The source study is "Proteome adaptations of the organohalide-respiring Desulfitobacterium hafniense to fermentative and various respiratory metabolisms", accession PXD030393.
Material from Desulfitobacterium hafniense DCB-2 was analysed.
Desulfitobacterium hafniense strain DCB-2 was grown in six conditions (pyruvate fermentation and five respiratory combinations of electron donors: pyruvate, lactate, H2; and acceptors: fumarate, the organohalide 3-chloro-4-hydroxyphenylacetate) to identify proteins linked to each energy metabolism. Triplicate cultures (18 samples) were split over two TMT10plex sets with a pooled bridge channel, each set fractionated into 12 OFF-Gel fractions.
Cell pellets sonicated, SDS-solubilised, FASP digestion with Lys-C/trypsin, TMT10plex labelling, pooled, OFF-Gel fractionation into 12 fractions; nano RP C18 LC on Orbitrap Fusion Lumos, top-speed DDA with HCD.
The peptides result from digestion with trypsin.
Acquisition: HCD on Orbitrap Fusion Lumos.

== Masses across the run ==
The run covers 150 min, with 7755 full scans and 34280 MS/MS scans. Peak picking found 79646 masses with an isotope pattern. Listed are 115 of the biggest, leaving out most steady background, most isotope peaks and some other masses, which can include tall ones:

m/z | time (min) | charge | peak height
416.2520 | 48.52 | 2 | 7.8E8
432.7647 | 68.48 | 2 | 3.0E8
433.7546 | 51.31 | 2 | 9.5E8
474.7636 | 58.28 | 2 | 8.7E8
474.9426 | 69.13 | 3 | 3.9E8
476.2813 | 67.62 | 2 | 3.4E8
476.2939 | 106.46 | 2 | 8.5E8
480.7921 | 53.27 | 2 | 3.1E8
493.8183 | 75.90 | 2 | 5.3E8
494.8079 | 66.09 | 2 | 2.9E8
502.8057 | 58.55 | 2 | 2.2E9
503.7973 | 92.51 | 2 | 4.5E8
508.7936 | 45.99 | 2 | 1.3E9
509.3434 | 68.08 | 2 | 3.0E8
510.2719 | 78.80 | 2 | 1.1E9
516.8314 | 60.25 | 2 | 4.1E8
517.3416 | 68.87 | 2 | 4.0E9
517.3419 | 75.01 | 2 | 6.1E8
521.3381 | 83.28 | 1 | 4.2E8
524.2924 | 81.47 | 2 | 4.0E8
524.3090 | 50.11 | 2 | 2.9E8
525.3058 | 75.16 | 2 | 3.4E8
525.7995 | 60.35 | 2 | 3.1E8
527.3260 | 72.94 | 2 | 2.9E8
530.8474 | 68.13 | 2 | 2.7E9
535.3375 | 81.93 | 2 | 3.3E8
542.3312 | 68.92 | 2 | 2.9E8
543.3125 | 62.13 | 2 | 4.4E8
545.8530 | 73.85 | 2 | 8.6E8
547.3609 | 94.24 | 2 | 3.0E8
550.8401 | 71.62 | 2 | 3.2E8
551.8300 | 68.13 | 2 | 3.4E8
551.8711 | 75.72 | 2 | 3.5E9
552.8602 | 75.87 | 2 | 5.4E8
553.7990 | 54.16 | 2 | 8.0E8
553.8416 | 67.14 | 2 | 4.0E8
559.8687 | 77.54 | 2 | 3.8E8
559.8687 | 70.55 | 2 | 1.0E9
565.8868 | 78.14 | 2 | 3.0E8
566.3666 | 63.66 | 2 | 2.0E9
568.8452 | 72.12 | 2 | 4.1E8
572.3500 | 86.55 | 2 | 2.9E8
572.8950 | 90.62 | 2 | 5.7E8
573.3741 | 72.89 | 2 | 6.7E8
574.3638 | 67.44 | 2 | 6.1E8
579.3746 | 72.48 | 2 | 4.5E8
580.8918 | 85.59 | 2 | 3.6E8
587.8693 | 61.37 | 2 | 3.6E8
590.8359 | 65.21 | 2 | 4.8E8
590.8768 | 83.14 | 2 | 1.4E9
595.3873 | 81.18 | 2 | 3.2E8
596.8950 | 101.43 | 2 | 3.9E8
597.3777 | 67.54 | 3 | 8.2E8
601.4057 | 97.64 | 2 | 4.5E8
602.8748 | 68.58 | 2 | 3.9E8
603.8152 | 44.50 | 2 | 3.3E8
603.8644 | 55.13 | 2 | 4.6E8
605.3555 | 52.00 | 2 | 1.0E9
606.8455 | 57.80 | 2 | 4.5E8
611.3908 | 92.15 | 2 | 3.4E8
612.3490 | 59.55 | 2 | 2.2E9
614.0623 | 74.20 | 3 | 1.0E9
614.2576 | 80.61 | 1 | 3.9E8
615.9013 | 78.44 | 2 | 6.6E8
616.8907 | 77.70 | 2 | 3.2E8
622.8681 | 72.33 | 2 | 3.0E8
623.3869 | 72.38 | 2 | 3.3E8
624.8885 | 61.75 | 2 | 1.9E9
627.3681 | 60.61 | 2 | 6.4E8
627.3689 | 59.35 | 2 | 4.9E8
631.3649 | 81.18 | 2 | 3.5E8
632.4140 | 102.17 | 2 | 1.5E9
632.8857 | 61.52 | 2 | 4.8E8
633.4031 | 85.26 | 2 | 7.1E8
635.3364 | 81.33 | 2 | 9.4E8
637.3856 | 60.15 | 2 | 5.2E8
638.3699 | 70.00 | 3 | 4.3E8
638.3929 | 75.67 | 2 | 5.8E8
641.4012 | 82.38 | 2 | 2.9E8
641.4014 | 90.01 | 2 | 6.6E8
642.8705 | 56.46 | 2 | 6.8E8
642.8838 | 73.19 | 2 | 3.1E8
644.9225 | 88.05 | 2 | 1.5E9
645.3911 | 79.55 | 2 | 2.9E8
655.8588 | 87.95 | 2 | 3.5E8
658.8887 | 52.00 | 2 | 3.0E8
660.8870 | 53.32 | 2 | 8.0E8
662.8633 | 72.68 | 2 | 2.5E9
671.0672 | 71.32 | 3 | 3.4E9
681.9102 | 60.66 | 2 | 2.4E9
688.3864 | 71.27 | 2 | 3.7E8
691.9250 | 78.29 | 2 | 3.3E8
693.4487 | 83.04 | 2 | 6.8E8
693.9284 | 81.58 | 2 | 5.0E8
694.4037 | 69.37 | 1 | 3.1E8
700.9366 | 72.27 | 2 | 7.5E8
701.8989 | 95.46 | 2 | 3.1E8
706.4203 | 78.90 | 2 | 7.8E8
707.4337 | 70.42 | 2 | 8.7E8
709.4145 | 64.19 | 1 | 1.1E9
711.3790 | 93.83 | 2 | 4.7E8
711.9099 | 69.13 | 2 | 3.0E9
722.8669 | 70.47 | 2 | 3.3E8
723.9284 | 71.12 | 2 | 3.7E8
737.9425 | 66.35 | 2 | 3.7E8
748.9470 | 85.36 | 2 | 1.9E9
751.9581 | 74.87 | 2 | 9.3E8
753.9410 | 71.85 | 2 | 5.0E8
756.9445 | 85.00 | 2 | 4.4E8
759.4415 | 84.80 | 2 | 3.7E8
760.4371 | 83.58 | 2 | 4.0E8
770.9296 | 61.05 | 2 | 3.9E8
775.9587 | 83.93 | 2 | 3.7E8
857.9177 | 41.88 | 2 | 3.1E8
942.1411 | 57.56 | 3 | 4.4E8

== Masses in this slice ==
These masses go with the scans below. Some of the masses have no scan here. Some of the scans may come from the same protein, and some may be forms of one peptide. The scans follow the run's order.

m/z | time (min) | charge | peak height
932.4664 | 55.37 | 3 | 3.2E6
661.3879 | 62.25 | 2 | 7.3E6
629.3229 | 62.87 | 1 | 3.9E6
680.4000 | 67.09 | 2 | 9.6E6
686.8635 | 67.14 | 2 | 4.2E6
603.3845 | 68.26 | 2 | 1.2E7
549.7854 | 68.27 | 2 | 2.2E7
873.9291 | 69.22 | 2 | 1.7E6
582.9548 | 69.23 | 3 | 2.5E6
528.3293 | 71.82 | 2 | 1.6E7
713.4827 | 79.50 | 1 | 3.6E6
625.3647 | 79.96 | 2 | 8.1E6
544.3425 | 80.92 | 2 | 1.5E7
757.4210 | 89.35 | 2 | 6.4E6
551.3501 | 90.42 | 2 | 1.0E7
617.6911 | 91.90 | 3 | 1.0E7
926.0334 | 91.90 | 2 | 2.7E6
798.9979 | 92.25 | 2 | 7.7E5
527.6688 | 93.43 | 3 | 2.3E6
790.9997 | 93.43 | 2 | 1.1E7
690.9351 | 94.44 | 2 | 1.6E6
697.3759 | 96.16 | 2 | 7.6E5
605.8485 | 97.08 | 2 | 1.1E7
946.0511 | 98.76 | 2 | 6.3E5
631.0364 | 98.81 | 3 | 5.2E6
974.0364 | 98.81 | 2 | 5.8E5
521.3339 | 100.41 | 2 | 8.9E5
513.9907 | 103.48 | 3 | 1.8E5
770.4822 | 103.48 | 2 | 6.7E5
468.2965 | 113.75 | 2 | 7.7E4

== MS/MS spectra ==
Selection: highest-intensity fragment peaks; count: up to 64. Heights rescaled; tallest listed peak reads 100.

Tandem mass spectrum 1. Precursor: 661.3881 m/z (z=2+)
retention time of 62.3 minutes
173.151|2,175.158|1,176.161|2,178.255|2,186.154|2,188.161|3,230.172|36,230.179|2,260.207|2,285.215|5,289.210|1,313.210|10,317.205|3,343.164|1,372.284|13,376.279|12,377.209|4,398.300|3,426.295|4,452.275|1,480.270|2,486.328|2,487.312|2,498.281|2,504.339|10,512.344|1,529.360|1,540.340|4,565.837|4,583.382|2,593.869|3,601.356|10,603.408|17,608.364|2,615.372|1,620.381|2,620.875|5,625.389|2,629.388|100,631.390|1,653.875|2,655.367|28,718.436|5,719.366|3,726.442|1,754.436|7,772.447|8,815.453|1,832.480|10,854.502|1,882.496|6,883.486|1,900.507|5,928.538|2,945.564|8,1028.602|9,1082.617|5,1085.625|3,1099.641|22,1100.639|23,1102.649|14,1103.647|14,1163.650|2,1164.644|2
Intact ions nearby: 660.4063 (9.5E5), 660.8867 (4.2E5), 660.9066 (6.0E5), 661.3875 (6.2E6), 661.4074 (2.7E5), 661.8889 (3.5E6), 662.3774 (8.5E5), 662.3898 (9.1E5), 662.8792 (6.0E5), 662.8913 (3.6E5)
Hits:
1. [TMT6plex]-M[Oxidation]INDVQK[TMT6plex] (0.99)
Protein: UPF0342 protein DSY2926 (DSY2926, Q24TC7)
Identified fragments: cleaved tag = 230.172 | y1 = 376.279 | b1 = 377.209 | b2-CH4SO = 426.295 | y2-H2O = 486.328 | y2-NH3 = 487.312 | y2 = 504.339 | b3-CH4SO = 540.340 | y3 = 603.408 | p-CH4SO++ = 629.388 | b4-CH4SO = 655.367 | y4 = 718.436 | b4 = 719.366 | b5-CH4SO = 754.436 | y5-NH3 = 815.453 | y5 = 832.480 | b6-CH4SO = 882.496 | y6-NH3 = 928.538 | y6 = 945.564

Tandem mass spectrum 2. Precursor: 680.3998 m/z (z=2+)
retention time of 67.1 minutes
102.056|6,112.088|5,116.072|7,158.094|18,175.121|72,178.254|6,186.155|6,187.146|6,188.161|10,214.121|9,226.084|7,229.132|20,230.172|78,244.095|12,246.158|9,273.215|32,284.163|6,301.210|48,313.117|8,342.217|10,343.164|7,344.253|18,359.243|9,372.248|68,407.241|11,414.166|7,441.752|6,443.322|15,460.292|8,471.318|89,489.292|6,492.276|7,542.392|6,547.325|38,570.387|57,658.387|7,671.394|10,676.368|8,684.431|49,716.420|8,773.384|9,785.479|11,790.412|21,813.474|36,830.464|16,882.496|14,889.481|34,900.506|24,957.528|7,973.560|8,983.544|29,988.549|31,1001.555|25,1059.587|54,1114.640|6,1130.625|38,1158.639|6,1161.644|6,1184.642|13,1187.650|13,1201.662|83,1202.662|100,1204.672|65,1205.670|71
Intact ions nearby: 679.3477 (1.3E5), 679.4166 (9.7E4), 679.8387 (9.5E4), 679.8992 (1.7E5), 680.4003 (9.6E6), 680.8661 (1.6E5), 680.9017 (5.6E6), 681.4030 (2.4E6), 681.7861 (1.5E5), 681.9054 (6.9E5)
Hits:
1. [TMT6plex]-AAVVNESTLAR (0.99)
Protein: Ribonuclease 3 (rnc, B8FRR9)
Identified fragments: imm(E) = 102.056 | imm(R-NH3) = 112.088 | y1-NH3 = 158.094 | y1 = 175.121 | VN internal = 214.121 | NE-H2O internal = 226.084 | y2-NH3 = 229.132 | cleaved tag = 230.172 | NE internal = 244.095 | y2 = 246.158 | a1 = 273.215 | b1 = 301.210 | y3-NH3 = 342.217 | VNE internal = 343.164 | a2 = 344.253 | y3 = 359.243 | b2 = 372.248 | a3 = 443.322 | y4 = 460.292 | b3 = 471.318 | a4 = 542.392 | y5 = 547.325 | b4 = 570.387 | p-H2O++ = 671.394 | y6 = 676.368 | b5 = 684.431 | y7-NH3 = 773.384 | a6 = 785.479 | y7 = 790.412 | b6 = 813.474 | b7-H2O = 882.496 | y8 = 889.481 | b7 = 900.506 | a8 = 973.560 | b8-H2O = 983.544 | y9 = 988.549 | b8 = 1001.555 | y10 = 1059.587 | b9 = 1114.640

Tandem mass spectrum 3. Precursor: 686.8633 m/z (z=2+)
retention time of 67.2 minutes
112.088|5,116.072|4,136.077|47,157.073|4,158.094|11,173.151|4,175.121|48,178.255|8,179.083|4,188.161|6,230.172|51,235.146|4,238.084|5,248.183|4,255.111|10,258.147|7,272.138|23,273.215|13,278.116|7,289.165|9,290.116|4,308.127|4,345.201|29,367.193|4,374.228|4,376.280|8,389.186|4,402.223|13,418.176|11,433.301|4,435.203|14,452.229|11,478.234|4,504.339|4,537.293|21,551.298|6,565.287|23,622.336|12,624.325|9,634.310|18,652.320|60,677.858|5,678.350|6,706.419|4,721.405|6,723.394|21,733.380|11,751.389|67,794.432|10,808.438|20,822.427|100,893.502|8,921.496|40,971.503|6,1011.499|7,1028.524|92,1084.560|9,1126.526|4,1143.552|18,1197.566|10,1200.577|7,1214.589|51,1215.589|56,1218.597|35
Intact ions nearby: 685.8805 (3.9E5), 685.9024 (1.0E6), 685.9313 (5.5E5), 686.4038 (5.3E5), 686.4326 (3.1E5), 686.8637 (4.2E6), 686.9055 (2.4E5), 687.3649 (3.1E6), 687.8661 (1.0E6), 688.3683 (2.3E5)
Hits:
1. [TMT6plex]-DGYSVAVYNR (0.99)
Protein: 6-phosphogluconate dehydrogenase NAD-binding (Dhaf_1318, B8G256)
Identified fragments: imm(R-NH3) = 112.088 | imm(Y) = 136.077 | y1-NH3 = 158.094 | y1 = 175.121 | cleaved tag = 230.172 | SVA internal = 258.147 | y2-NH3 = 272.138 | YN internal = 278.116 | y2 = 289.165 | GYS-H2O internal = 290.116 | GYS internal = 308.127 | b1 = 345.201 | a2 = 374.228 | b2 = 402.223 | y3-NH3 = 435.203 | y3 = 452.229 | a3 = 537.293 | y4 = 551.298 | b3 = 565.287 | y5 = 622.336 | a4 = 624.325 | b4-H2O = 634.310 | b4 = 652.320 | p-H2O++ = 677.858 | p-NH3++ = 678.350 | y6 = 721.405 | a5 = 723.394 | b5-H2O = 733.380 | b5 = 751.389 | a6 = 794.432 | y7 = 808.438 | b6 = 822.427 | a7 = 893.502 | b7 = 921.496 | y8 = 971.503 | y9-NH3 = 1011.499 | y9 = 1028.524 | b8 = 1084.560

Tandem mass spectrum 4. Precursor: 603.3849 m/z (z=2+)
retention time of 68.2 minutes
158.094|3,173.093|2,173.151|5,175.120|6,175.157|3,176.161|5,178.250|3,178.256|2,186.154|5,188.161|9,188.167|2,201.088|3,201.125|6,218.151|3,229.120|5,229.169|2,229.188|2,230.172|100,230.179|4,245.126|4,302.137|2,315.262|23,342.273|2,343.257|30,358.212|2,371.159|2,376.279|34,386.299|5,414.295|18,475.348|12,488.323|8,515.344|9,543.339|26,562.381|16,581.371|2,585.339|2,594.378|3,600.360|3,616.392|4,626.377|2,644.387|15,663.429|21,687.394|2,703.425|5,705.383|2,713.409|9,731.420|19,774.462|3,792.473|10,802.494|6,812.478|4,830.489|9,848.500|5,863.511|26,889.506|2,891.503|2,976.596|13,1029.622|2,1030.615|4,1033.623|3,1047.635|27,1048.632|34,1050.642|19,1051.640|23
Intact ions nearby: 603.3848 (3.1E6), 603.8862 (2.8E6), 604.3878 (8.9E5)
Hits:
1. [TMT6plex]-LAETSVK[TMT6plex] (0.99)
Protein: Acriflavin resistance protein (Dhaf_4520, B8FWM3)
Identified fragments: AE-CO internal = 173.093 | AE internal = 201.088 | cleaved tag = 230.172 | AET internal = 302.137 | a1 = 315.262 | b1 = 343.257 | y1 = 376.279 | a2 = 386.299 | b2 = 414.295 | y2 = 475.348 | a3 = 515.344 | b3 = 543.339 | y3 = 562.381 | p-H2O++ = 594.378 | a4 = 616.392 | b4-H2O = 626.377 | b4 = 644.387 | y4 = 663.429 | a5 = 703.425 | b5-H2O = 713.409 | b5 = 731.420 | y5-H2O = 774.462 | y5 = 792.473 | a6 = 802.494 | b6-H2O = 812.478 | b6 = 830.489 | y6 = 863.511

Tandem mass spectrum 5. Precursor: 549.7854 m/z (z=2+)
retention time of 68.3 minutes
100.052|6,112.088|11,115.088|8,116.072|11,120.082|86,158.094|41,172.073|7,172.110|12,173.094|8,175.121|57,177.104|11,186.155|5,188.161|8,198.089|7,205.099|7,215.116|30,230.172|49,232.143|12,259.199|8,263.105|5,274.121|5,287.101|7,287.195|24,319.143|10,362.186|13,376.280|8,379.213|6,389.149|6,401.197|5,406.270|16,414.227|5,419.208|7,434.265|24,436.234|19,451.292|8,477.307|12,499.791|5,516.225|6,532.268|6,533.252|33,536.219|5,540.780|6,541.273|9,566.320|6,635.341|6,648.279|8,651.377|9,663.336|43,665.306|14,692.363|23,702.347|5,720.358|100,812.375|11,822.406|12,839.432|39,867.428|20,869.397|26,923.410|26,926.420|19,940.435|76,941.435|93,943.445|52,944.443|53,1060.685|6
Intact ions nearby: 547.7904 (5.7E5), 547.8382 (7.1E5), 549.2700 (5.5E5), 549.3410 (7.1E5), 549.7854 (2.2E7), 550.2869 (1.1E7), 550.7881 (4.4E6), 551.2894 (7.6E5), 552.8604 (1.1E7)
Hits:
1. [TMT6plex]-GFDNGFGR (0.99)
Protein: Acriflavin resistance protein (Dhaf_4520, B8FWM3)
Identified fragments: imm(R-NH3) = 112.088 | imm(F) = 120.082 | y1-NH3 = 158.094 | NG internal = 172.073 | y1 = 175.121 | GF-CO internal = 177.104 | GF internal = 205.099 | y2-NH3 = 215.116 | cleaved tag = 230.172 | y2 = 232.143 | a1 = 259.199 | FD internal = 263.105 | DNG internal = 287.101 | b1 = 287.195 | NGF internal = 319.143 | y3-NH3 = 362.186 | y3 = 379.213 | a2 = 406.270 | y4-NH3 = 419.208 | b2 = 434.265 | y4 = 436.234 | y5-NH3 = 533.252 | p-H2O++ = 540.780 | p-NH3++ = 541.273 | a4 = 635.341 | y6-NH3 = 648.279 | b4 = 663.336 | y6 = 665.306 | a5 = 692.363 | b5-H2O = 702.347 | b5 = 720.358 | y7 = 812.375 | a6 = 839.432 | b6 = 867.428

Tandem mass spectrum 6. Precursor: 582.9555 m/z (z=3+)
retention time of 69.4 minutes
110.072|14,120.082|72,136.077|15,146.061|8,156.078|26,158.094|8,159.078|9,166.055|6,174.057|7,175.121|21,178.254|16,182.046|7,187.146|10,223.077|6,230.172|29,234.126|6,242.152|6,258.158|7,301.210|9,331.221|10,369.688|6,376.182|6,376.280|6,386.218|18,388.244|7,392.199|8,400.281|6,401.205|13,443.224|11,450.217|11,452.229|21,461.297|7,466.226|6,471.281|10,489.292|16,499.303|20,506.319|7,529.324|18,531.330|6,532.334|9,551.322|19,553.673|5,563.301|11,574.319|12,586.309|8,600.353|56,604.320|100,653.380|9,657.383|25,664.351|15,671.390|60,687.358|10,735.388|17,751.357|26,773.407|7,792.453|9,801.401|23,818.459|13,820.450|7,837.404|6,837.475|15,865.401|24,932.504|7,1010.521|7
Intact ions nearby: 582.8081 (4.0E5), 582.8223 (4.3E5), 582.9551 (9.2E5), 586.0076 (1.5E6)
Hits:
1. [TMT6plex]-TGTDM[Oxidation]NFATLQM[Oxidation]R (0.99)
Protein: Acriflavin resistance protein (Dhaf_4520, B8FWM3)
Identified fragments: imm(F) = 120.082 | y1-NH3 = 158.094 | y1 = 175.121 | cleaved tag = 230.172 | y2-CH4SO = 258.158 | b1 = 331.221 | y3-CH4SO = 386.218 | b2 = 388.244 | y3 = 450.217 | a3 = 461.297 | b3-H2O = 471.281 | b3 = 489.292 | y4-CH4SO = 499.303 | y4 = 563.301 | b4-H2O = 586.309 | y5-CH4SO = 600.353 | b4 = 604.320 | y5 = 664.351 | y6-CH4SO = 671.390 | b5-CH4SO = 687.358 | y6 = 735.388 | b5 = 751.357 | b6-CH4SO = 801.401 | y7-CH4SO = 818.459 | a6 = 837.404 | b6 = 865.401 | y8-CH4SO = 932.504

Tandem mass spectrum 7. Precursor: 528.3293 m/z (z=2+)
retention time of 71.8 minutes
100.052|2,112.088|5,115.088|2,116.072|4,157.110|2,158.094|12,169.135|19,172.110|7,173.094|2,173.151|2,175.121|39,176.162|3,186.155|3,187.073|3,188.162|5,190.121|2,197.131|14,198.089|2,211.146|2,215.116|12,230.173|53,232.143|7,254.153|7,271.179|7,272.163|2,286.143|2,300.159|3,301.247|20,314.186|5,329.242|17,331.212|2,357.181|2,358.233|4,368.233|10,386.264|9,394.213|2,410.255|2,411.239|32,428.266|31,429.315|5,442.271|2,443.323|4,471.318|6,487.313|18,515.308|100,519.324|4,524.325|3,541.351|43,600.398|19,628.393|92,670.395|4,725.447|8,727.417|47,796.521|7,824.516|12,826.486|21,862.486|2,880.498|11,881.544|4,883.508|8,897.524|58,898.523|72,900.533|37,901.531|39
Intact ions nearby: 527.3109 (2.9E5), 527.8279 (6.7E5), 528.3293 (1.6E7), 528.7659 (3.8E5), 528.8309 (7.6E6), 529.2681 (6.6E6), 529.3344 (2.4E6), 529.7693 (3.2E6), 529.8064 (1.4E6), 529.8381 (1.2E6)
Hits:
1. [TMT6plex]-VGEIPVGR (0.99)
Protein: Acriflavin resistance protein (Dhaf_4520, B8FWM3)
Identified fragments: imm(R-NH3) = 112.088 | y1-H2O = 157.110 | y1-NH3 = 158.094 | PV-CO internal = 169.135 | y1 = 175.121 | GE internal = 187.073 | PV internal = 197.131 | IP internal = 211.146 | y2-NH3 = 215.116 | cleaved tag = 230.173 | y2 = 232.143 | PVG internal = 254.153 | y5++ = 271.179 | GEI internal = 300.159 | a1 = 301.247 | y3-NH3 = 314.186 | b1 = 329.242 | y3 = 331.212 | b2 = 386.264 | y4-H2O = 410.255 | y4-NH3 = 411.239 | y4 = 428.266 | a3 = 487.313 | b3 = 515.308 | p-H2O++ = 519.324 | y5-NH3 = 524.325 | y5 = 541.351 | a4 = 600.398 | b4 = 628.393 | y6 = 670.395 | b5 = 725.447 | y7 = 727.417 | a6 = 796.521 | b6 = 824.516 | b7 = 881.544

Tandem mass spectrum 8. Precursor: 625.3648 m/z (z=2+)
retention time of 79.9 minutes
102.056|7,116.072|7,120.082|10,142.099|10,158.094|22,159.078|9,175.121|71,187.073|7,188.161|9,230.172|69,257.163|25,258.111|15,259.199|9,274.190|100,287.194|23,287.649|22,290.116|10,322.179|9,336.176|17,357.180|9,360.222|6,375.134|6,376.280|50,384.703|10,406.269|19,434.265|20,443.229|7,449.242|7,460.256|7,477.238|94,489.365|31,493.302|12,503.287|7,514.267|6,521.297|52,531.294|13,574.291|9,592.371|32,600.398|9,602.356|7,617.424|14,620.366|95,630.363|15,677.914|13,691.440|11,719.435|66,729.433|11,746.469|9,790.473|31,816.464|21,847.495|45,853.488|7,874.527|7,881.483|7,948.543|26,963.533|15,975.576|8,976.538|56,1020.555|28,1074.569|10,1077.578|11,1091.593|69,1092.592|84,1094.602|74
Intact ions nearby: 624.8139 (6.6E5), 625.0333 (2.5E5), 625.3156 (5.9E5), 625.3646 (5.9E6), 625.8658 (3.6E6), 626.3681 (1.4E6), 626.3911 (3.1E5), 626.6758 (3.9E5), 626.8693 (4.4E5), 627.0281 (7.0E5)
Hits:
1. [TMT6plex]-GFSVVAGEVR (0.99)
Protein: Methyl-accepting chemotaxis sensory transducer (Dhaf_4040, B8FT34)
Identified fragments: imm(E) = 102.056 | imm(F) = 120.082 | y1-NH3 = 158.094 | GE-CO internal = 159.078 | y1 = 175.121 | GE internal = 187.073 | cleaved tag = 230.172 | y2-NH3 = 257.163 | AGE internal = 258.111 | a1 = 259.199 | y2 = 274.190 | b1 = 287.194 | VAGE internal = 357.180 | a2 = 406.269 | b2 = 434.265 | y4-NH3 = 443.229 | y4 = 460.256 | a3 = 493.302 | b3-H2O = 503.287 | y5-NH3 = 514.267 | b3 = 521.297 | y5 = 531.294 | a4 = 592.371 | b4-H2O = 602.356 | b4 = 620.366 | y6 = 630.363 | a5 = 691.440 | b5 = 719.435 | y7 = 729.433 | b6 = 790.473 | y8 = 816.464 | b7 = 847.495 | a8 = 948.543 | y9 = 963.533 | b8 = 976.538

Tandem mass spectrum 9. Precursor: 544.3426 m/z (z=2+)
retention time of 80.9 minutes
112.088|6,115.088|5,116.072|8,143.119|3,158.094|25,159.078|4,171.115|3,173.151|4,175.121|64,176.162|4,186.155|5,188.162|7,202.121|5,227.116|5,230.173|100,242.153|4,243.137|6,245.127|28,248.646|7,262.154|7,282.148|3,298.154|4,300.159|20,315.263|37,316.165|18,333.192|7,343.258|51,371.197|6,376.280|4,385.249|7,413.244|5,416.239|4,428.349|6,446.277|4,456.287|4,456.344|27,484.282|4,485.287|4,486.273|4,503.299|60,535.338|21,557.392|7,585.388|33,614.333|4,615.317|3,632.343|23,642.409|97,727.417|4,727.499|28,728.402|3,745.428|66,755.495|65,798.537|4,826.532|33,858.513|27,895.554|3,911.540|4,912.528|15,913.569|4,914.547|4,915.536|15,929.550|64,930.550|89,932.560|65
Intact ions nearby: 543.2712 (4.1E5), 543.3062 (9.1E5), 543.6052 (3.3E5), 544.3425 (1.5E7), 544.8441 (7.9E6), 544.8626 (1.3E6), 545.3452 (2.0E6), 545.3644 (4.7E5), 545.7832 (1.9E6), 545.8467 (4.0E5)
Hits:
1. [TMT6plex]-IIEGLASR (0.99)
Protein: uroporphyrinogen-III C-methyltransferase (Dhaf_3353, B8G2M1)
Identified fragments: imm(R-NH3) = 112.088 | GL-CO internal = 143.119 | y1-NH3 = 158.094 | AS internal = 159.078 | GL internal = 171.115 | y1 = 175.121 | cleaved tag = 230.173 | GLA internal = 242.153 | IE internal = 243.137 | y2-NH3 = 245.127 | y2 = 262.154 | IEG-H2O internal = 282.148 | IEG internal = 300.159 | a1 = 315.263 | y3-NH3 = 316.165 | y3 = 333.192 | b1 = 343.258 | EGLA internal = 371.197 | IEGL internal = 413.244 | a2 = 428.349 | y4 = 446.277 | b2 = 456.344 | y5-H2O = 485.287 | y5-NH3 = 486.273 | y5 = 503.299 | p-H2O++ = 535.338 | a3 = 557.392 | b3 = 585.388 | y6-H2O = 614.333 | y6-NH3 = 615.317 | y6 = 632.343 | b4 = 642.409 | y7-H2O = 727.417 | a5 = 727.499 | y7-NH3 = 728.402 | y7 = 745.428 | b5 = 755.495 | a6 = 798.537 | b6 = 826.532 | b7-H2O = 895.554 | b7 = 913.569

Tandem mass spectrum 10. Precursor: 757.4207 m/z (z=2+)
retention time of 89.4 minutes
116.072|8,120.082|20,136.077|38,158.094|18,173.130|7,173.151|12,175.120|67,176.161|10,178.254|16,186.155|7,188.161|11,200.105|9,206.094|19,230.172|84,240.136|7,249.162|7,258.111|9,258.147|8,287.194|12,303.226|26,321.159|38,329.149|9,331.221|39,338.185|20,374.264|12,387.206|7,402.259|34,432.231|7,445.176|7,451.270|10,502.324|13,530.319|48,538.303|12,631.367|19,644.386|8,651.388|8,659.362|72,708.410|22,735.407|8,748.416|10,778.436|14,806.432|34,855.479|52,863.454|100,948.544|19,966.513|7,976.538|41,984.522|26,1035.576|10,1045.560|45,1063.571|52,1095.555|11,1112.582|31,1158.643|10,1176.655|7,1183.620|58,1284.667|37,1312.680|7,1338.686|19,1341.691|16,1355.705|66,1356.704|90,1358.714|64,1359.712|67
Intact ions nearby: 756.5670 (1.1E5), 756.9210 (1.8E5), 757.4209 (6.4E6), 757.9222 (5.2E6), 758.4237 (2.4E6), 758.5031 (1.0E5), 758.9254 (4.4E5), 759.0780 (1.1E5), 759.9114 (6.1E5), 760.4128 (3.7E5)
Hits:
1. [TMT6plex]-TAQEFGLSIYR (0.99)
Protein: uroporphyrinogen-III C-methyltransferase (Dhaf_3353, B8G2M1)
Identified fragments: imm(F) = 120.082 | imm(Y) = 136.077 | y1-NH3 = 158.094 | y1 = 175.120 | AQ internal = 200.105 | cleaved tag = 230.172 | GLS-H2O internal = 240.136 | QE internal = 258.111 | GLS internal = 258.147 | a1 = 303.226 | y2-NH3 = 321.159 | AQE internal = 329.149 | b1 = 331.221 | y2 = 338.185 | a2 = 374.264 | b2 = 402.259 | y3 = 451.270 | a3 = 502.324 | b3 = 530.319 | y4 = 538.303 | a4 = 631.367 | y5 = 651.388 | b4 = 659.362 | y6 = 708.410 | p-H2O++ = 748.416 | a5 = 778.436 | b5 = 806.432 | y7 = 855.479 | b6 = 863.454 | a7 = 948.544 | y8-H2O = 966.513 | b7 = 976.538 | y8 = 984.522 | a8 = 1035.576 | b8-H2O = 1045.560 | b8 = 1063.571 | y9-NH3 = 1095.555 | y9 = 1112.582 | b9-H2O = 1158.643 | b9 = 1176.655 | y10 = 1183.620

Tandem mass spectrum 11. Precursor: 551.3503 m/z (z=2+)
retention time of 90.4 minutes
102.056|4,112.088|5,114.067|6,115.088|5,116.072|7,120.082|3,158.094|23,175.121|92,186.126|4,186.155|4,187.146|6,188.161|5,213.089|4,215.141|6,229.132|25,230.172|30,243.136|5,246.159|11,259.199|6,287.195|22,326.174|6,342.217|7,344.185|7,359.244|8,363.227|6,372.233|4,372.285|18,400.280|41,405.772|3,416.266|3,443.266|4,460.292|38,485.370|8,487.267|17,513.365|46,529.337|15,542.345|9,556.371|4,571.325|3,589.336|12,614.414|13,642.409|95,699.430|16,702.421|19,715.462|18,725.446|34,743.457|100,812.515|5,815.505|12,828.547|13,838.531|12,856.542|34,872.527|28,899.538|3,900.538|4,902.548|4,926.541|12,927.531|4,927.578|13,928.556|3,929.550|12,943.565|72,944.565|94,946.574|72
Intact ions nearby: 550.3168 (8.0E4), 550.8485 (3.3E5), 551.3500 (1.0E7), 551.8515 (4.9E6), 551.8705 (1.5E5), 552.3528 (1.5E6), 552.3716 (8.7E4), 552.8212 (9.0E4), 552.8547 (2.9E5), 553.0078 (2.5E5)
Hits:
1. [TMT6plex]-GLLETLAR (0.99)
Protein: uroporphyrinogen-III C-methyltransferase (Dhaf_3353, B8G2M1)
Identified fragments: imm(E) = 102.056 | imm(R-NH3) = 112.088 | y1-NH3 = 158.094 | y1 = 175.121 | TL-CO internal = 187.146 | TL internal = 215.141 | y2-NH3 = 229.132 | cleaved tag = 230.172 | LE internal = 243.136 | y2 = 246.159 | a1 = 259.199 | b1 = 287.195 | LET-H2O internal = 326.174 | y3-NH3 = 342.217 | LET internal = 344.185 | y3 = 359.244 | a2 = 372.285 | b2 = 400.280 | y4-NH3 = 443.266 | y4 = 460.292 | a3 = 485.370 | b3 = 513.365 | p-H2O++ = 542.345 | y5-H2O = 571.325 | y5 = 589.336 | a4 = 614.414 | b4 = 642.409 | y6 = 702.421 | a5 = 715.462 | b5-H2O = 725.446 | b5 = 743.457 | y7 = 815.505 | a6 = 828.547 | b6-H2O = 838.531 | b6 = 856.542 | b7 = 927.578

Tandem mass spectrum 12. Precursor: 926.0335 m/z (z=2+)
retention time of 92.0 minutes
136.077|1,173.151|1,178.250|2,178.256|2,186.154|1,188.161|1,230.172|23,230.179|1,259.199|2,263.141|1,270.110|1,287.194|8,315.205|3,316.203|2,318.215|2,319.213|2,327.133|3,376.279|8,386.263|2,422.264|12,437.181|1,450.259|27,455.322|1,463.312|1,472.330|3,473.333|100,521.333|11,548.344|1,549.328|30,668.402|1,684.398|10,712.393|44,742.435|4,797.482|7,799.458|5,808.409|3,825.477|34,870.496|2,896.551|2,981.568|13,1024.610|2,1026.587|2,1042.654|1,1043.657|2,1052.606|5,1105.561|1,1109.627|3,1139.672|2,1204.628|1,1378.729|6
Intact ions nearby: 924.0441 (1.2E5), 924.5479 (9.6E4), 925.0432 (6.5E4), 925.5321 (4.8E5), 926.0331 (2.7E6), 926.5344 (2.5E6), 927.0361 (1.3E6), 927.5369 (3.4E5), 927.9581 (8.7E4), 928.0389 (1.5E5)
Hits:
1. [TMT6plex]-GYVYLVGAGPGDPK[TMT6plex] (0.99)
Protein: uroporphyrinogen-III C-methyltransferase (Dhaf_3353, B8G2M1)
Identified fragments: imm(Y) = 136.077 | cleaved tag = 230.172 | a1 = 259.199 | YV internal = 263.141 | PGD internal = 270.110 | b1 = 287.194 | GPGD internal = 327.133 | y1 = 376.279 | a2 = 422.264 | b2 = 450.259 | y2-H2O = 455.322 | y2 = 473.333 | a3 = 521.333 | b3 = 549.328 | a4 = 684.398 | b4 = 712.393 | y5 = 742.435 | a5 = 797.482 | y6 = 799.458 | b5 = 825.477 | y7 = 870.496 | b7 = 981.568 | a8 = 1024.610 | y9 = 1026.587 | b8 = 1052.606 | b9 = 1109.627 | y10 = 1139.672 | b12 = 1378.729

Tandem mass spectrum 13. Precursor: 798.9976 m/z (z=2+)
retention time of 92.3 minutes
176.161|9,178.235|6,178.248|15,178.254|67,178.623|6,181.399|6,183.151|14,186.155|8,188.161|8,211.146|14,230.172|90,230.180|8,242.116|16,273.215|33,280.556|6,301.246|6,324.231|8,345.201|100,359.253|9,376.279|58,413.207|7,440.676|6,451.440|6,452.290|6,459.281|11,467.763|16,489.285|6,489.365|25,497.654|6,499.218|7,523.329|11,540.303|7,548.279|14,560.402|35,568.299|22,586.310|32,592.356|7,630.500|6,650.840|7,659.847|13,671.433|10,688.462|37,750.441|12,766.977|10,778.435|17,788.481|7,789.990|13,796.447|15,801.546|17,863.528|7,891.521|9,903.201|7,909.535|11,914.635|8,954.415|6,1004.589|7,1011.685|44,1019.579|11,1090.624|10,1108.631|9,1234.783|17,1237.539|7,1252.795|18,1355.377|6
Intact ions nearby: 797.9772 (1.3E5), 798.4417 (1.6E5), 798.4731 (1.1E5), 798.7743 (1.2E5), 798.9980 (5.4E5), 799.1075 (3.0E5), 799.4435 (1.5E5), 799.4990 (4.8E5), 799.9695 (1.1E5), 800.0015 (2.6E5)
Hits:
1. [TMT6plex]-DP[Oxidation]QPLIQAIK[TMT6plex] (0.75)
2. none of these (0.25)
Protein: uroporphyrinogen-III C-methyltransferase (Dhaf_3353, B8G2M1), if the peptide is right
Identified fragments: PL-CO internal = 183.151 | PL internal = 211.146 | cleaved tag = 230.172 | P[Oxidation]Q internal = 242.116 | PLI internal = 324.231 | b1 = 345.201 | y1-NH3 = 359.253 | y1 = 376.279 | QPLI internal = 452.290 | y2 = 489.365 | PLIQA internal = 523.329 | y3 = 560.402 | b3-H2O = 568.299 | b3 = 586.310 | y4-NH3 = 671.433 | y4 = 688.462 | b5-H2O = 778.435 | p-H2O++ = 789.990 | b5 = 796.447 | y5 = 801.546 | b6-H2O = 891.521 | b6 = 909.535 | y6 = 914.635 | y7 = 1011.685 | b7-H2O = 1019.579 | b8-H2O = 1090.624 | b8 = 1108.631 | y9 = 1252.795

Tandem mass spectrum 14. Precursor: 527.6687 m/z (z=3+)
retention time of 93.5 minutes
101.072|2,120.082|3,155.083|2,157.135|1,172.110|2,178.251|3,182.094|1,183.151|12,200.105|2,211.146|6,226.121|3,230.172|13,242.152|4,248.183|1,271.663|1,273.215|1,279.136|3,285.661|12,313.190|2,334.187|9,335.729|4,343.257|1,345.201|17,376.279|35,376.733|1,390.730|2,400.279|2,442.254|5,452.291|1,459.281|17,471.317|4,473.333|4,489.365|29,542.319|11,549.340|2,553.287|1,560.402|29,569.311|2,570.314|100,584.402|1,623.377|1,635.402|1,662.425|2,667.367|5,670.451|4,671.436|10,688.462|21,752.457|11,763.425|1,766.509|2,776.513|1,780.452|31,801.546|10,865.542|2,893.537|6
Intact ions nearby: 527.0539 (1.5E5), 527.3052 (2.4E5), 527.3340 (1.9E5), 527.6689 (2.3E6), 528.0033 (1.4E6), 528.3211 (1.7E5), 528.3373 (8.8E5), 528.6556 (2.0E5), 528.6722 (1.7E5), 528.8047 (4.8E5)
Hits:
1. [TMT6plex]-DPQPLIQAIK[TMT6plex] (0.99)
Protein: uroporphyrinogen-III C-methyltransferase (Dhaf_3353, B8G2M1)
Identified fragments: imm(Q) = 101.072 | QA-CO internal = 172.110 | PL-CO internal = 183.151 | QA internal = 200.105 | PL internal = 211.146 | PQ internal = 226.121 | cleaved tag = 230.172 | IQ internal = 242.152 | IQA internal = 313.190 | b1 = 345.201 | y1 = 376.279 | b2 = 442.254 | QPLI internal = 452.291 | y2 = 489.365 | a3 = 542.319 | b3-NH3 = 553.287 | y3 = 560.402 | b3 = 570.314 | b4 = 667.367 | y4-H2O = 670.451 | y4-NH3 = 671.436 | y4 = 688.462 | a5 = 752.457 | b5-NH3 = 763.425 | b5 = 780.452 | y5 = 801.546 | a6 = 865.542 | b6 = 893.537

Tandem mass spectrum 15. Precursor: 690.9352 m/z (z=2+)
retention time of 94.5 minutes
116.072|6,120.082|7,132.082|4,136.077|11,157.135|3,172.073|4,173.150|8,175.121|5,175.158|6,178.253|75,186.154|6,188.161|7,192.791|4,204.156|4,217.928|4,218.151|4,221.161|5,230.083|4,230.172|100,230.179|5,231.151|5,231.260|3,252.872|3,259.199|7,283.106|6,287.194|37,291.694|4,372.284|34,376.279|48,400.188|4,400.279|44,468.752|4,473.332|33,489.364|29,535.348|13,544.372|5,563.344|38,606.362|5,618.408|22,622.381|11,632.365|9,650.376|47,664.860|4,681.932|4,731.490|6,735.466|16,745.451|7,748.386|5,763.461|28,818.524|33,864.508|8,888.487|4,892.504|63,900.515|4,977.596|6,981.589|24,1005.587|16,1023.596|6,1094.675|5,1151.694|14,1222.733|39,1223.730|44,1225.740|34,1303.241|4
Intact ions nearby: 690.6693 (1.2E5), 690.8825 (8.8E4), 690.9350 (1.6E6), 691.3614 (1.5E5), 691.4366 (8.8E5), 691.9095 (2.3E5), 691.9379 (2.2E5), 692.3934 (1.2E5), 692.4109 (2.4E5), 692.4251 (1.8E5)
Hits:
1. [TMT6plex]-GLYSIELK[TMT6plex] (0.99)
Protein: Cobalamin (Vitamin B12) biosynthesis CbiG protein (Dhaf_1299, B8G237)
Identified fragments: imm(Y) = 136.077 | cleaved tag = 230.172 | a1 = 259.199 | b1 = 287.194 | a2 = 372.284 | y1 = 376.279 | b2 = 400.279 | y2 = 489.364 | a3 = 535.348 | b3 = 563.344 | y3 = 618.408 | a4 = 622.381 | b4-H2O = 632.365 | b4 = 650.376 | p-H2O++ = 681.932 | y4 = 731.490 | a5 = 735.466 | b5-H2O = 745.451 | b5 = 763.461 | y5 = 818.524 | a6 = 864.508 | b6 = 892.504 | a7 = 977.596 | y6 = 981.589 | b7 = 1005.587 | y7 = 1094.675

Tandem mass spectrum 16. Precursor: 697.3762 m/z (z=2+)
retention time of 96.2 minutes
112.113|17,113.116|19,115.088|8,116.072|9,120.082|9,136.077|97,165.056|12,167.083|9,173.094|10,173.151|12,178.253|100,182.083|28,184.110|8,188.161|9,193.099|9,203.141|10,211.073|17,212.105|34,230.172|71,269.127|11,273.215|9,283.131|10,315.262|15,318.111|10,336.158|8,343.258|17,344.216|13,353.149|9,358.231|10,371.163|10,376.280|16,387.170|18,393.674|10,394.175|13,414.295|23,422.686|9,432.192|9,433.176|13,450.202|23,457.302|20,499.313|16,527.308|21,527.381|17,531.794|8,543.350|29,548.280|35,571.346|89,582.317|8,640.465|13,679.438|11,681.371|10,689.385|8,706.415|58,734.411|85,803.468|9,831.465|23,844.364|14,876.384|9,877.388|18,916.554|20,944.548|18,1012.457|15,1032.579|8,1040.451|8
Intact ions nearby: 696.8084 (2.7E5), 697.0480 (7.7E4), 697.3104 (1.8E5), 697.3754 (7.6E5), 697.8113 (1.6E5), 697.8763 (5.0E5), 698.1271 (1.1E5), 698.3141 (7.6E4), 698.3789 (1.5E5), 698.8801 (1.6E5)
Hits:
1. [TMT6plex]-LNNYPLPNGY (0.99)
Protein: Acriflavin resistance protein (Dhaf_4520, B8FWM3)
Identified fragments: imm(Y) = 136.077 | y1 = 182.083 | cleaved tag = 230.172 | PNG internal = 269.127 | a1 = 315.262 | b1 = 343.258 | y3 = 353.149 | y4-H2O = 432.192 | y4-NH3 = 433.176 | y4 = 450.202 | b2 = 457.302 | a3 = 543.350 | b3 = 571.346 | a4 = 706.415 | b4 = 734.411 | a5 = 803.468 | b5 = 831.465 | a6 = 916.554 | b6 = 944.548

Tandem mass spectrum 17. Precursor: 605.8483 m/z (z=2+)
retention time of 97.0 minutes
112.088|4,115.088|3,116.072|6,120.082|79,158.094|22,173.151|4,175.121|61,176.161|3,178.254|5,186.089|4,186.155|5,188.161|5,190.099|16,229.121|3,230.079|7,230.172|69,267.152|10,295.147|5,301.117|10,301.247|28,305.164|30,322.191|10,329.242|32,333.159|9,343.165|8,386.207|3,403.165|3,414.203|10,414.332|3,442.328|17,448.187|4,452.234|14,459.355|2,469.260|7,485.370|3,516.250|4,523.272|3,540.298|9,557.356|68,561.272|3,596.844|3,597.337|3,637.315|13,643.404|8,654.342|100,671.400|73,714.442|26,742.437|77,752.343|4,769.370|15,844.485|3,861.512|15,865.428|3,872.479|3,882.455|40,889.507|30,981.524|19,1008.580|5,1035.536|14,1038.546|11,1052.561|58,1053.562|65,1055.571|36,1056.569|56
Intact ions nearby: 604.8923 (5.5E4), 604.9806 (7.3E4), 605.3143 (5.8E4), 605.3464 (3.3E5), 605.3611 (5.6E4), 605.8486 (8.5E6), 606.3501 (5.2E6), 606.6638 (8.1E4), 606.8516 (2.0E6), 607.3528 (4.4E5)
Hits:
1. [TMT6plex]-VLDNAFFR (0.99)
Protein: Biotin carboxylase (Dhaf_3507, B8FQ64)
Identified fragments: imm(R-NH3) = 112.088 | imm(F) = 120.082 | y1-NH3 = 158.094 | y1 = 175.121 | NA internal = 186.089 | LD internal = 229.121 | DN internal = 230.079 | cleaved tag = 230.172 | FF-CO internal = 267.152 | FF internal = 295.147 | DNA internal = 301.117 | a1 = 301.247 | y2-NH3 = 305.164 | y2 = 322.191 | b1 = 329.242 | NAF internal = 333.159 | LDN internal = 343.165 | LDNA internal = 414.203 | a2 = 414.332 | b2 = 442.328 | DNAF internal = 448.187 | y3-NH3 = 452.234 | y3 = 469.260 | y4-NH3 = 523.272 | y4 = 540.298 | b3 = 557.356 | p-H2O++ = 596.844 | p-NH3++ = 597.337 | y5-NH3 = 637.315 | a4 = 643.404 | y5 = 654.342 | b4 = 671.400 | a5 = 714.442 | b5 = 742.437 | y6-NH3 = 752.343 | y6 = 769.370 | a6 = 861.512 | y7-NH3 = 865.428 | b6-NH3 = 872.479 | y7 = 882.455 | b6 = 889.507

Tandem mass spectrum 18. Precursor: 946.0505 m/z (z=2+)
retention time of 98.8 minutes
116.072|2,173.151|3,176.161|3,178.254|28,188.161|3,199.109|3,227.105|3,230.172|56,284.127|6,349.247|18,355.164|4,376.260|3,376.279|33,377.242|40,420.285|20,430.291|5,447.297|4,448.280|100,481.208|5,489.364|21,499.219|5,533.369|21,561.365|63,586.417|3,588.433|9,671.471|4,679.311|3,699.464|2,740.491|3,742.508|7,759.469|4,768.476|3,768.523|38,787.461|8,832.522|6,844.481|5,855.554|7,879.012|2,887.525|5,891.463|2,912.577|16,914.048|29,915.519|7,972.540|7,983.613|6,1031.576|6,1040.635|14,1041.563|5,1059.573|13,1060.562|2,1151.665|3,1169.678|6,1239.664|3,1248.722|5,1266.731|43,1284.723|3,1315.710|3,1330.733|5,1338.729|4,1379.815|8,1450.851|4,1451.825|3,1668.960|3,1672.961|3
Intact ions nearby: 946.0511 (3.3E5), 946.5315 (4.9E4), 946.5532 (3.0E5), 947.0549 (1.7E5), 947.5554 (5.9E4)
Hits:
1. [TMT6plex]-FALPEGAGSPM[Oxidation]VLK[TMT6plex] (0.99)
Protein: Acriflavin resistance protein (Dhaf_4520, B8FWM3)
Identified fragments: PE-CO internal = 199.109 | PE internal = 227.105 | cleaved tag = 230.172 | PEG internal = 284.127 | a1 = 349.247 | PEGA internal = 355.164 | y1 = 376.279 | b1 = 377.242 | a2 = 420.285 | b2 = 448.280 | y2 = 489.364 | PEGAGS internal = 499.219 | a3 = 533.369 | b3 = 561.365 | y3 = 588.433 | y4-CH4SO = 671.471 | a5 = 759.469 | y5-CH4SO = 768.523 | b5 = 787.461 | y5 = 832.522 | b6 = 844.481 | y6-CH4SO = 855.554 | a7 = 887.525 | y7-CH4SO = 912.577 | p-CH4SO++ = 914.048 | b7 = 915.519 | b8 = 972.540 | y8-CH4SO = 983.613 | a9 = 1031.576 | y9-CH4SO = 1040.635 | b9-H2O = 1041.563 | b9 = 1059.573 | y10-CH4SO = 1169.678 | b11-CH4SO = 1239.664 | y11-CH4SO = 1266.731 | y11 = 1330.733 | b12-CH4SO = 1338.729 | y12-CH4SO = 1379.815 | y13-CH4SO = 1450.851 | b13-CH4SO = 1451.825

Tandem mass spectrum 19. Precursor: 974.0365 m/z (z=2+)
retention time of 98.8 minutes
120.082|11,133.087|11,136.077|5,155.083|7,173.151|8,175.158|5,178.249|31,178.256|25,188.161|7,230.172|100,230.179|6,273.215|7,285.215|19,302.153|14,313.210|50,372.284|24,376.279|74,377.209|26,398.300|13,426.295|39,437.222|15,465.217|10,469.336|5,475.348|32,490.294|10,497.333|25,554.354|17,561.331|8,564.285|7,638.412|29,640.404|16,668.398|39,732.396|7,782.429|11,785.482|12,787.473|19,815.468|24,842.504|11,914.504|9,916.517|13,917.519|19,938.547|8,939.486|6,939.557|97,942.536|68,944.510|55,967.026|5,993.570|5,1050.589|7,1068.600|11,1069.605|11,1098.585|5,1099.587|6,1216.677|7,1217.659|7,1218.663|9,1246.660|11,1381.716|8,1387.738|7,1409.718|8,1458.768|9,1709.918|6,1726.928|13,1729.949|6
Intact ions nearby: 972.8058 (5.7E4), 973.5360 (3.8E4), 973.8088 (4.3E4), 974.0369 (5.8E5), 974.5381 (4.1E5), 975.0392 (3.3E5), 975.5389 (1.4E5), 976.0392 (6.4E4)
Hits:
1. [TMT6plex]-M[Oxidation]IAGNFEPGFYVK[TMT6plex] (0.99)
Protein: 6-phosphogluconate dehydrogenase NAD-binding (Dhaf_1318, B8G256)
Identified fragments: imm(F) = 120.082 | imm(Y) = 136.077 | cleaved tag = 230.172 | PGF internal = 302.153 | y1 = 376.279 | b1 = 377.209 | b2-CH4SO = 426.295 | PGFY internal = 465.217 | y2 = 475.348 | b2 = 490.294 | b3-CH4SO = 497.333 | b4-CH4SO = 554.354 | b3 = 561.331 | PGFYV internal = 564.285 | y3 = 638.412 | b5-CH4SO = 668.398 | b5 = 732.396 | y4 = 785.482 | b6-CH4SO = 815.468 | y5 = 842.504 | y6 = 939.557 | b7-CH4SO = 944.510 | y7-H2O = 1050.589 | y7 = 1068.600 | y7 M+1 = 1069.605 | b9-CH4SO = 1098.585 | b9-CH4SO M+1 = 1099.587

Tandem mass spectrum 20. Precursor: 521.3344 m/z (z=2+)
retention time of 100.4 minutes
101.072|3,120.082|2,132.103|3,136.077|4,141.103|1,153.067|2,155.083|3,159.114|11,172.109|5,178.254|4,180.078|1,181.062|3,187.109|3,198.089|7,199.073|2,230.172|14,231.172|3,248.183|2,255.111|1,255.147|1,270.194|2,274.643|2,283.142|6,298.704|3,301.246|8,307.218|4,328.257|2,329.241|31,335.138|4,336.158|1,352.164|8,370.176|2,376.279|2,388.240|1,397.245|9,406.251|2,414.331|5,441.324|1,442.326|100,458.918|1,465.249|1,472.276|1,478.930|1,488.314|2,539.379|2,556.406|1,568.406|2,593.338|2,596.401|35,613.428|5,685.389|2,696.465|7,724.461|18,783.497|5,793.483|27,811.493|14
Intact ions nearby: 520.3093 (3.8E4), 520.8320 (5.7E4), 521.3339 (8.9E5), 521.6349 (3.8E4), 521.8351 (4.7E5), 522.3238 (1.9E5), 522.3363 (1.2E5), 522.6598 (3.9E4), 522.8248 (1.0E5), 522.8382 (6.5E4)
Hits:
1. [TMT6plex]-VLPGQSVL (0.99)
Protein: uroporphyrinogen-III C-methyltransferase (Dhaf_3353, B8G2M1)
Identified fragments: imm(Q) = 101.072 | y1 = 132.103 | PG internal = 155.083 | SV-CO internal = 159.114 | SV internal = 187.109 | cleaved tag = 230.172 | y2 = 231.172 | PGQ internal = 283.142 | a1 = 301.246 | b1 = 329.241 | PGQS internal = 370.176 | a2 = 414.331 | b2 = 442.326 | b3 = 539.379 | a4 = 568.406 | b4 = 596.401 | a5 = 696.465 | b5 = 724.461 | a6 = 783.497 | b6-H2O = 793.483 | b6 = 811.493

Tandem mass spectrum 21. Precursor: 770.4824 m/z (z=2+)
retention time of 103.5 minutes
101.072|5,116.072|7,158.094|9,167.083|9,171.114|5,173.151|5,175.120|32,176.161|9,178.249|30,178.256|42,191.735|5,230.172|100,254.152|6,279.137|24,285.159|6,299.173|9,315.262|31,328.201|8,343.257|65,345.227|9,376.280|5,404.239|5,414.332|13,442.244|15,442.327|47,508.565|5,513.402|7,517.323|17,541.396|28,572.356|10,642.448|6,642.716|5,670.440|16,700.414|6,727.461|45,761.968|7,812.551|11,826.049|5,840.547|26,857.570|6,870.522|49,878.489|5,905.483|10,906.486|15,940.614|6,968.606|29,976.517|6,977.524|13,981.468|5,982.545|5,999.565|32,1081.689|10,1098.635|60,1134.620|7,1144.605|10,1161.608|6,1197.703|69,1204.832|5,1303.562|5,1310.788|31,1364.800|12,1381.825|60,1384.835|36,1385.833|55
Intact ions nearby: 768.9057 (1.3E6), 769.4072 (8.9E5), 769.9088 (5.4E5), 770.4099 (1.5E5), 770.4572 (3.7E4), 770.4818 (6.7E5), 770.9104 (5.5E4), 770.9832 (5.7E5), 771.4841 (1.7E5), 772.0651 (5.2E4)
Hits:
1. [TMT6plex]-LVVEGIQLNGLR (0.99)
Protein: Probable septum site-determining protein MinC (minC, B8FUT2)
Identified fragments: imm(Q) = 101.072 | y1-NH3 = 158.094 | GI internal = 171.114 | y1 = 175.120 | cleaved tag = 230.172 | LNG internal = 285.159 | GIQ internal = 299.173 | a1 = 315.262 | y3-NH3 = 328.201 | b1 = 343.257 | y3 = 345.227 | a2 = 414.332 | y4-NH3 = 442.244 | b2 = 442.327 | a3 = 513.402 | b3 = 541.396 | y5 = 572.356 | a4 = 642.448 | b4 = 670.440 | y6 = 700.414 | b5 = 727.461 | p-NH3++ = 761.968 | a6 = 812.551 | b6 = 840.547 | y8 = 870.522 | a7 = 940.614 | b7 = 968.606 | y9-NH3 = 982.545 | y9 = 999.565 | b8 = 1081.689 | y10 = 1098.635 | y11 = 1197.703

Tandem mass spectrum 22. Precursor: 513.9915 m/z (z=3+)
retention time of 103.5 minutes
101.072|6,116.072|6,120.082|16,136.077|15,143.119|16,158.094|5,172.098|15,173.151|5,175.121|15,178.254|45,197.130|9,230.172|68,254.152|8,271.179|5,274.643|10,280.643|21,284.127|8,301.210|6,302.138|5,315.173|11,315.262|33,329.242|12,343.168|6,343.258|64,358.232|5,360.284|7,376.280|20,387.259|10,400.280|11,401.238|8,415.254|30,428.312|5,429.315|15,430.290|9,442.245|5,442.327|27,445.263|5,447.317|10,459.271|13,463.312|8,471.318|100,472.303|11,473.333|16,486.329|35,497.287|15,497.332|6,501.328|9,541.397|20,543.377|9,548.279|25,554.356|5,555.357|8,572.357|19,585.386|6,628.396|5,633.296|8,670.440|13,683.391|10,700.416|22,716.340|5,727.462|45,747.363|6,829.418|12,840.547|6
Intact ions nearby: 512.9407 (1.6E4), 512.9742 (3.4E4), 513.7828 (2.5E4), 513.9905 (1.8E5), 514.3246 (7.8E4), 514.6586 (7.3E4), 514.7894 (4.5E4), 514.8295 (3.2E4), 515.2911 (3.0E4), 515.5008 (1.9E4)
Same neutral mass as scan 21, at another charge and at about the same time. Recurring here: scan 21's b2, b3, b4, b5, b6, y1, y5 and y6.
Hits:
1. [TMT6plex]-LVVEGIQLNGLR (0.99)
Protein: Probable septum site-determining protein MinC (minC, B8FUT2)
Identified fragments: imm(Q) = 101.072 | y1-NH3 = 158.094 | y1 = 175.121 | cleaved tag = 230.172 | y2-NH3 = 271.179 | a1 = 315.262 | b1 = 343.258 | y4-NH3 = 442.245 | b2 = 442.327 | y4 = 459.271 | b3 = 541.397 | y5 = 572.357 | b4 = 670.440 | y6-NH3 = 683.391 | y6 = 700.416 | b5 = 727.462 | b6 = 840.547

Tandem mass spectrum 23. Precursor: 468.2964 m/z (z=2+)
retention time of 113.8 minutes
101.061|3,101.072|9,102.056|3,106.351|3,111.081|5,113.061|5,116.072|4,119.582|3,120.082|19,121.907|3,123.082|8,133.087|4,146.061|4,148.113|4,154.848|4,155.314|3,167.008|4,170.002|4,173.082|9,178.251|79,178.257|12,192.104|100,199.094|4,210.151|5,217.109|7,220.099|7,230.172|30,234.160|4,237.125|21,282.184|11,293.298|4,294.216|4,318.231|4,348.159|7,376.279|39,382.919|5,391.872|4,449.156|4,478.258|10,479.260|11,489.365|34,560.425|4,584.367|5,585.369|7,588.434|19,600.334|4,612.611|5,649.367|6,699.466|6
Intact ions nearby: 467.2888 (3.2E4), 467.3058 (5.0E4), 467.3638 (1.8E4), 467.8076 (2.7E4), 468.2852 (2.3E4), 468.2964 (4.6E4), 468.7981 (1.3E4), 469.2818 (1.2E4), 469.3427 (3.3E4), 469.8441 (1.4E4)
Hits: not identified

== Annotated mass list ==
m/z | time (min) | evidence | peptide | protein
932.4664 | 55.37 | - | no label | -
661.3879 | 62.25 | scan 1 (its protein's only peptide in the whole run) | [TMT6plex]-M[Oxidation]INDVQK[TMT6plex] | DSY2926 (rests on one peptide)
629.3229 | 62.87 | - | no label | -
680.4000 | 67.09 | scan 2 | [TMT6plex]-AAVVNESTLAR | rnc
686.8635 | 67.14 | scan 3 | [TMT6plex]-DGYSVAVYNR | 6-phosphogluconate dehydrogenase NAD-binding (B8G256)
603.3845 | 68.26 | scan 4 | [TMT6plex]-LAETSVK[TMT6plex] | Acriflavin resistance protein (B8FWM3)
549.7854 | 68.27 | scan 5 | [TMT6plex]-GFDNGFGR | Acriflavin resistance protein (B8FWM3)
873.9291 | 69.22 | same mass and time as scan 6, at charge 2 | [TMT6plex]-TGTDM[Oxidation]NFATLQM[Oxidation]R | Acriflavin resistance protein (B8FWM3)
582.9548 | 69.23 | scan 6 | [TMT6plex]-TGTDM[Oxidation]NFATLQM[Oxidation]R | Acriflavin resistance protein (B8FWM3)
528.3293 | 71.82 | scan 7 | [TMT6plex]-VGEIPVGR | Acriflavin resistance protein (B8FWM3)
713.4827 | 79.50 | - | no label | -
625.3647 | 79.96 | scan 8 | [TMT6plex]-GFSVVAGEVR | Methyl-accepting chemotaxis sensory transducer (B8FT34)
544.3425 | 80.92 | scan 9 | [TMT6plex]-IIEGLASR | uroporphyrinogen-III C-methyltransferase (B8G2M1)
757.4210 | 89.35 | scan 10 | [TMT6plex]-TAQEFGLSIYR | uroporphyrinogen-III C-methyltransferase (B8G2M1)
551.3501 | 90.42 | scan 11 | [TMT6plex]-GLLETLAR | uroporphyrinogen-III C-methyltransferase (B8G2M1)
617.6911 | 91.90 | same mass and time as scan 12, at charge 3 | [TMT6plex]-GYVYLVGAGPGDPK[TMT6plex] | uroporphyrinogen-III C-methyltransferase (B8G2M1)
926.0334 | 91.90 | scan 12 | [TMT6plex]-GYVYLVGAGPGDPK[TMT6plex] | uroporphyrinogen-III C-methyltransferase (B8G2M1)
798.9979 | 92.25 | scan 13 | [TMT6plex]-DP[Oxidation]QPLIQAIK[TMT6plex] (uncertain) | uroporphyrinogen-III C-methyltransferase (B8G2M1), if the peptide is right
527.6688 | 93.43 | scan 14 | [TMT6plex]-DPQPLIQAIK[TMT6plex] | uroporphyrinogen-III C-methyltransferase (B8G2M1)
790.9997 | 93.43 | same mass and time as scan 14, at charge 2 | [TMT6plex]-DPQPLIQAIK[TMT6plex] | uroporphyrinogen-III C-methyltransferase (B8G2M1)
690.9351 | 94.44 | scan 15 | [TMT6plex]-GLYSIELK[TMT6plex] | Cobalamin (Vitamin B12) biosynthesis CbiG protein (B8G237)
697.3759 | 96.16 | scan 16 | [TMT6plex]-LNNYPLPNGY | Acriflavin resistance protein (B8FWM3)
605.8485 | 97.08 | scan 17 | [TMT6plex]-VLDNAFFR | Biotin carboxylase (B8FQ64)
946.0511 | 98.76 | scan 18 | [TMT6plex]-FALPEGAGSPM[Oxidation]VLK[TMT6plex] | Acriflavin resistance protein (B8FWM3)
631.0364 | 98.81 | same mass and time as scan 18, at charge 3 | [TMT6plex]-FALPEGAGSPM[Oxidation]VLK[TMT6plex] | Acriflavin resistance protein (B8FWM3)
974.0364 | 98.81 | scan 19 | [TMT6plex]-M[Oxidation]IAGNFEPGFYVK[TMT6plex] | 6-phosphogluconate dehydrogenase NAD-binding (B8G256)
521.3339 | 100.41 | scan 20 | [TMT6plex]-VLPGQSVL | uroporphyrinogen-III C-methyltransferase (B8G2M1)
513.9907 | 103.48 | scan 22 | [TMT6plex]-LVVEGIQLNGLR | minC
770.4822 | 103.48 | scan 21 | [TMT6plex]-LVVEGIQLNGLR | minC
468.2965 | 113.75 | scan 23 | no label | -

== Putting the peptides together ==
- Scans 3 and 19: 2 peptides of 6-phosphogluconate dehydrogenase NAD-binding (Dhaf_1318, B8G256). These scans cover residues 27-36 and 227-239 of its 291 residues.
- Scans 4, 5, 6, 7, 16 and 18: 6 peptides of Acriflavin resistance protein (Dhaf_4520, B8FWM3). These scans cover residues 3-9, 97-109, 117-130, 490-497, 510-517 and 836-845 of its 1043 residues.
- Scans 9, 10, 11, 12, 14 and 20: 6 peptides of uroporphyrinogen-III C-methyltransferase (Dhaf_3353, B8G2M1). These scans cover residues 4-17, 293-302, 370-385, 474-484 and 493-500 of its 504 residues. Scan 13 may belong here too.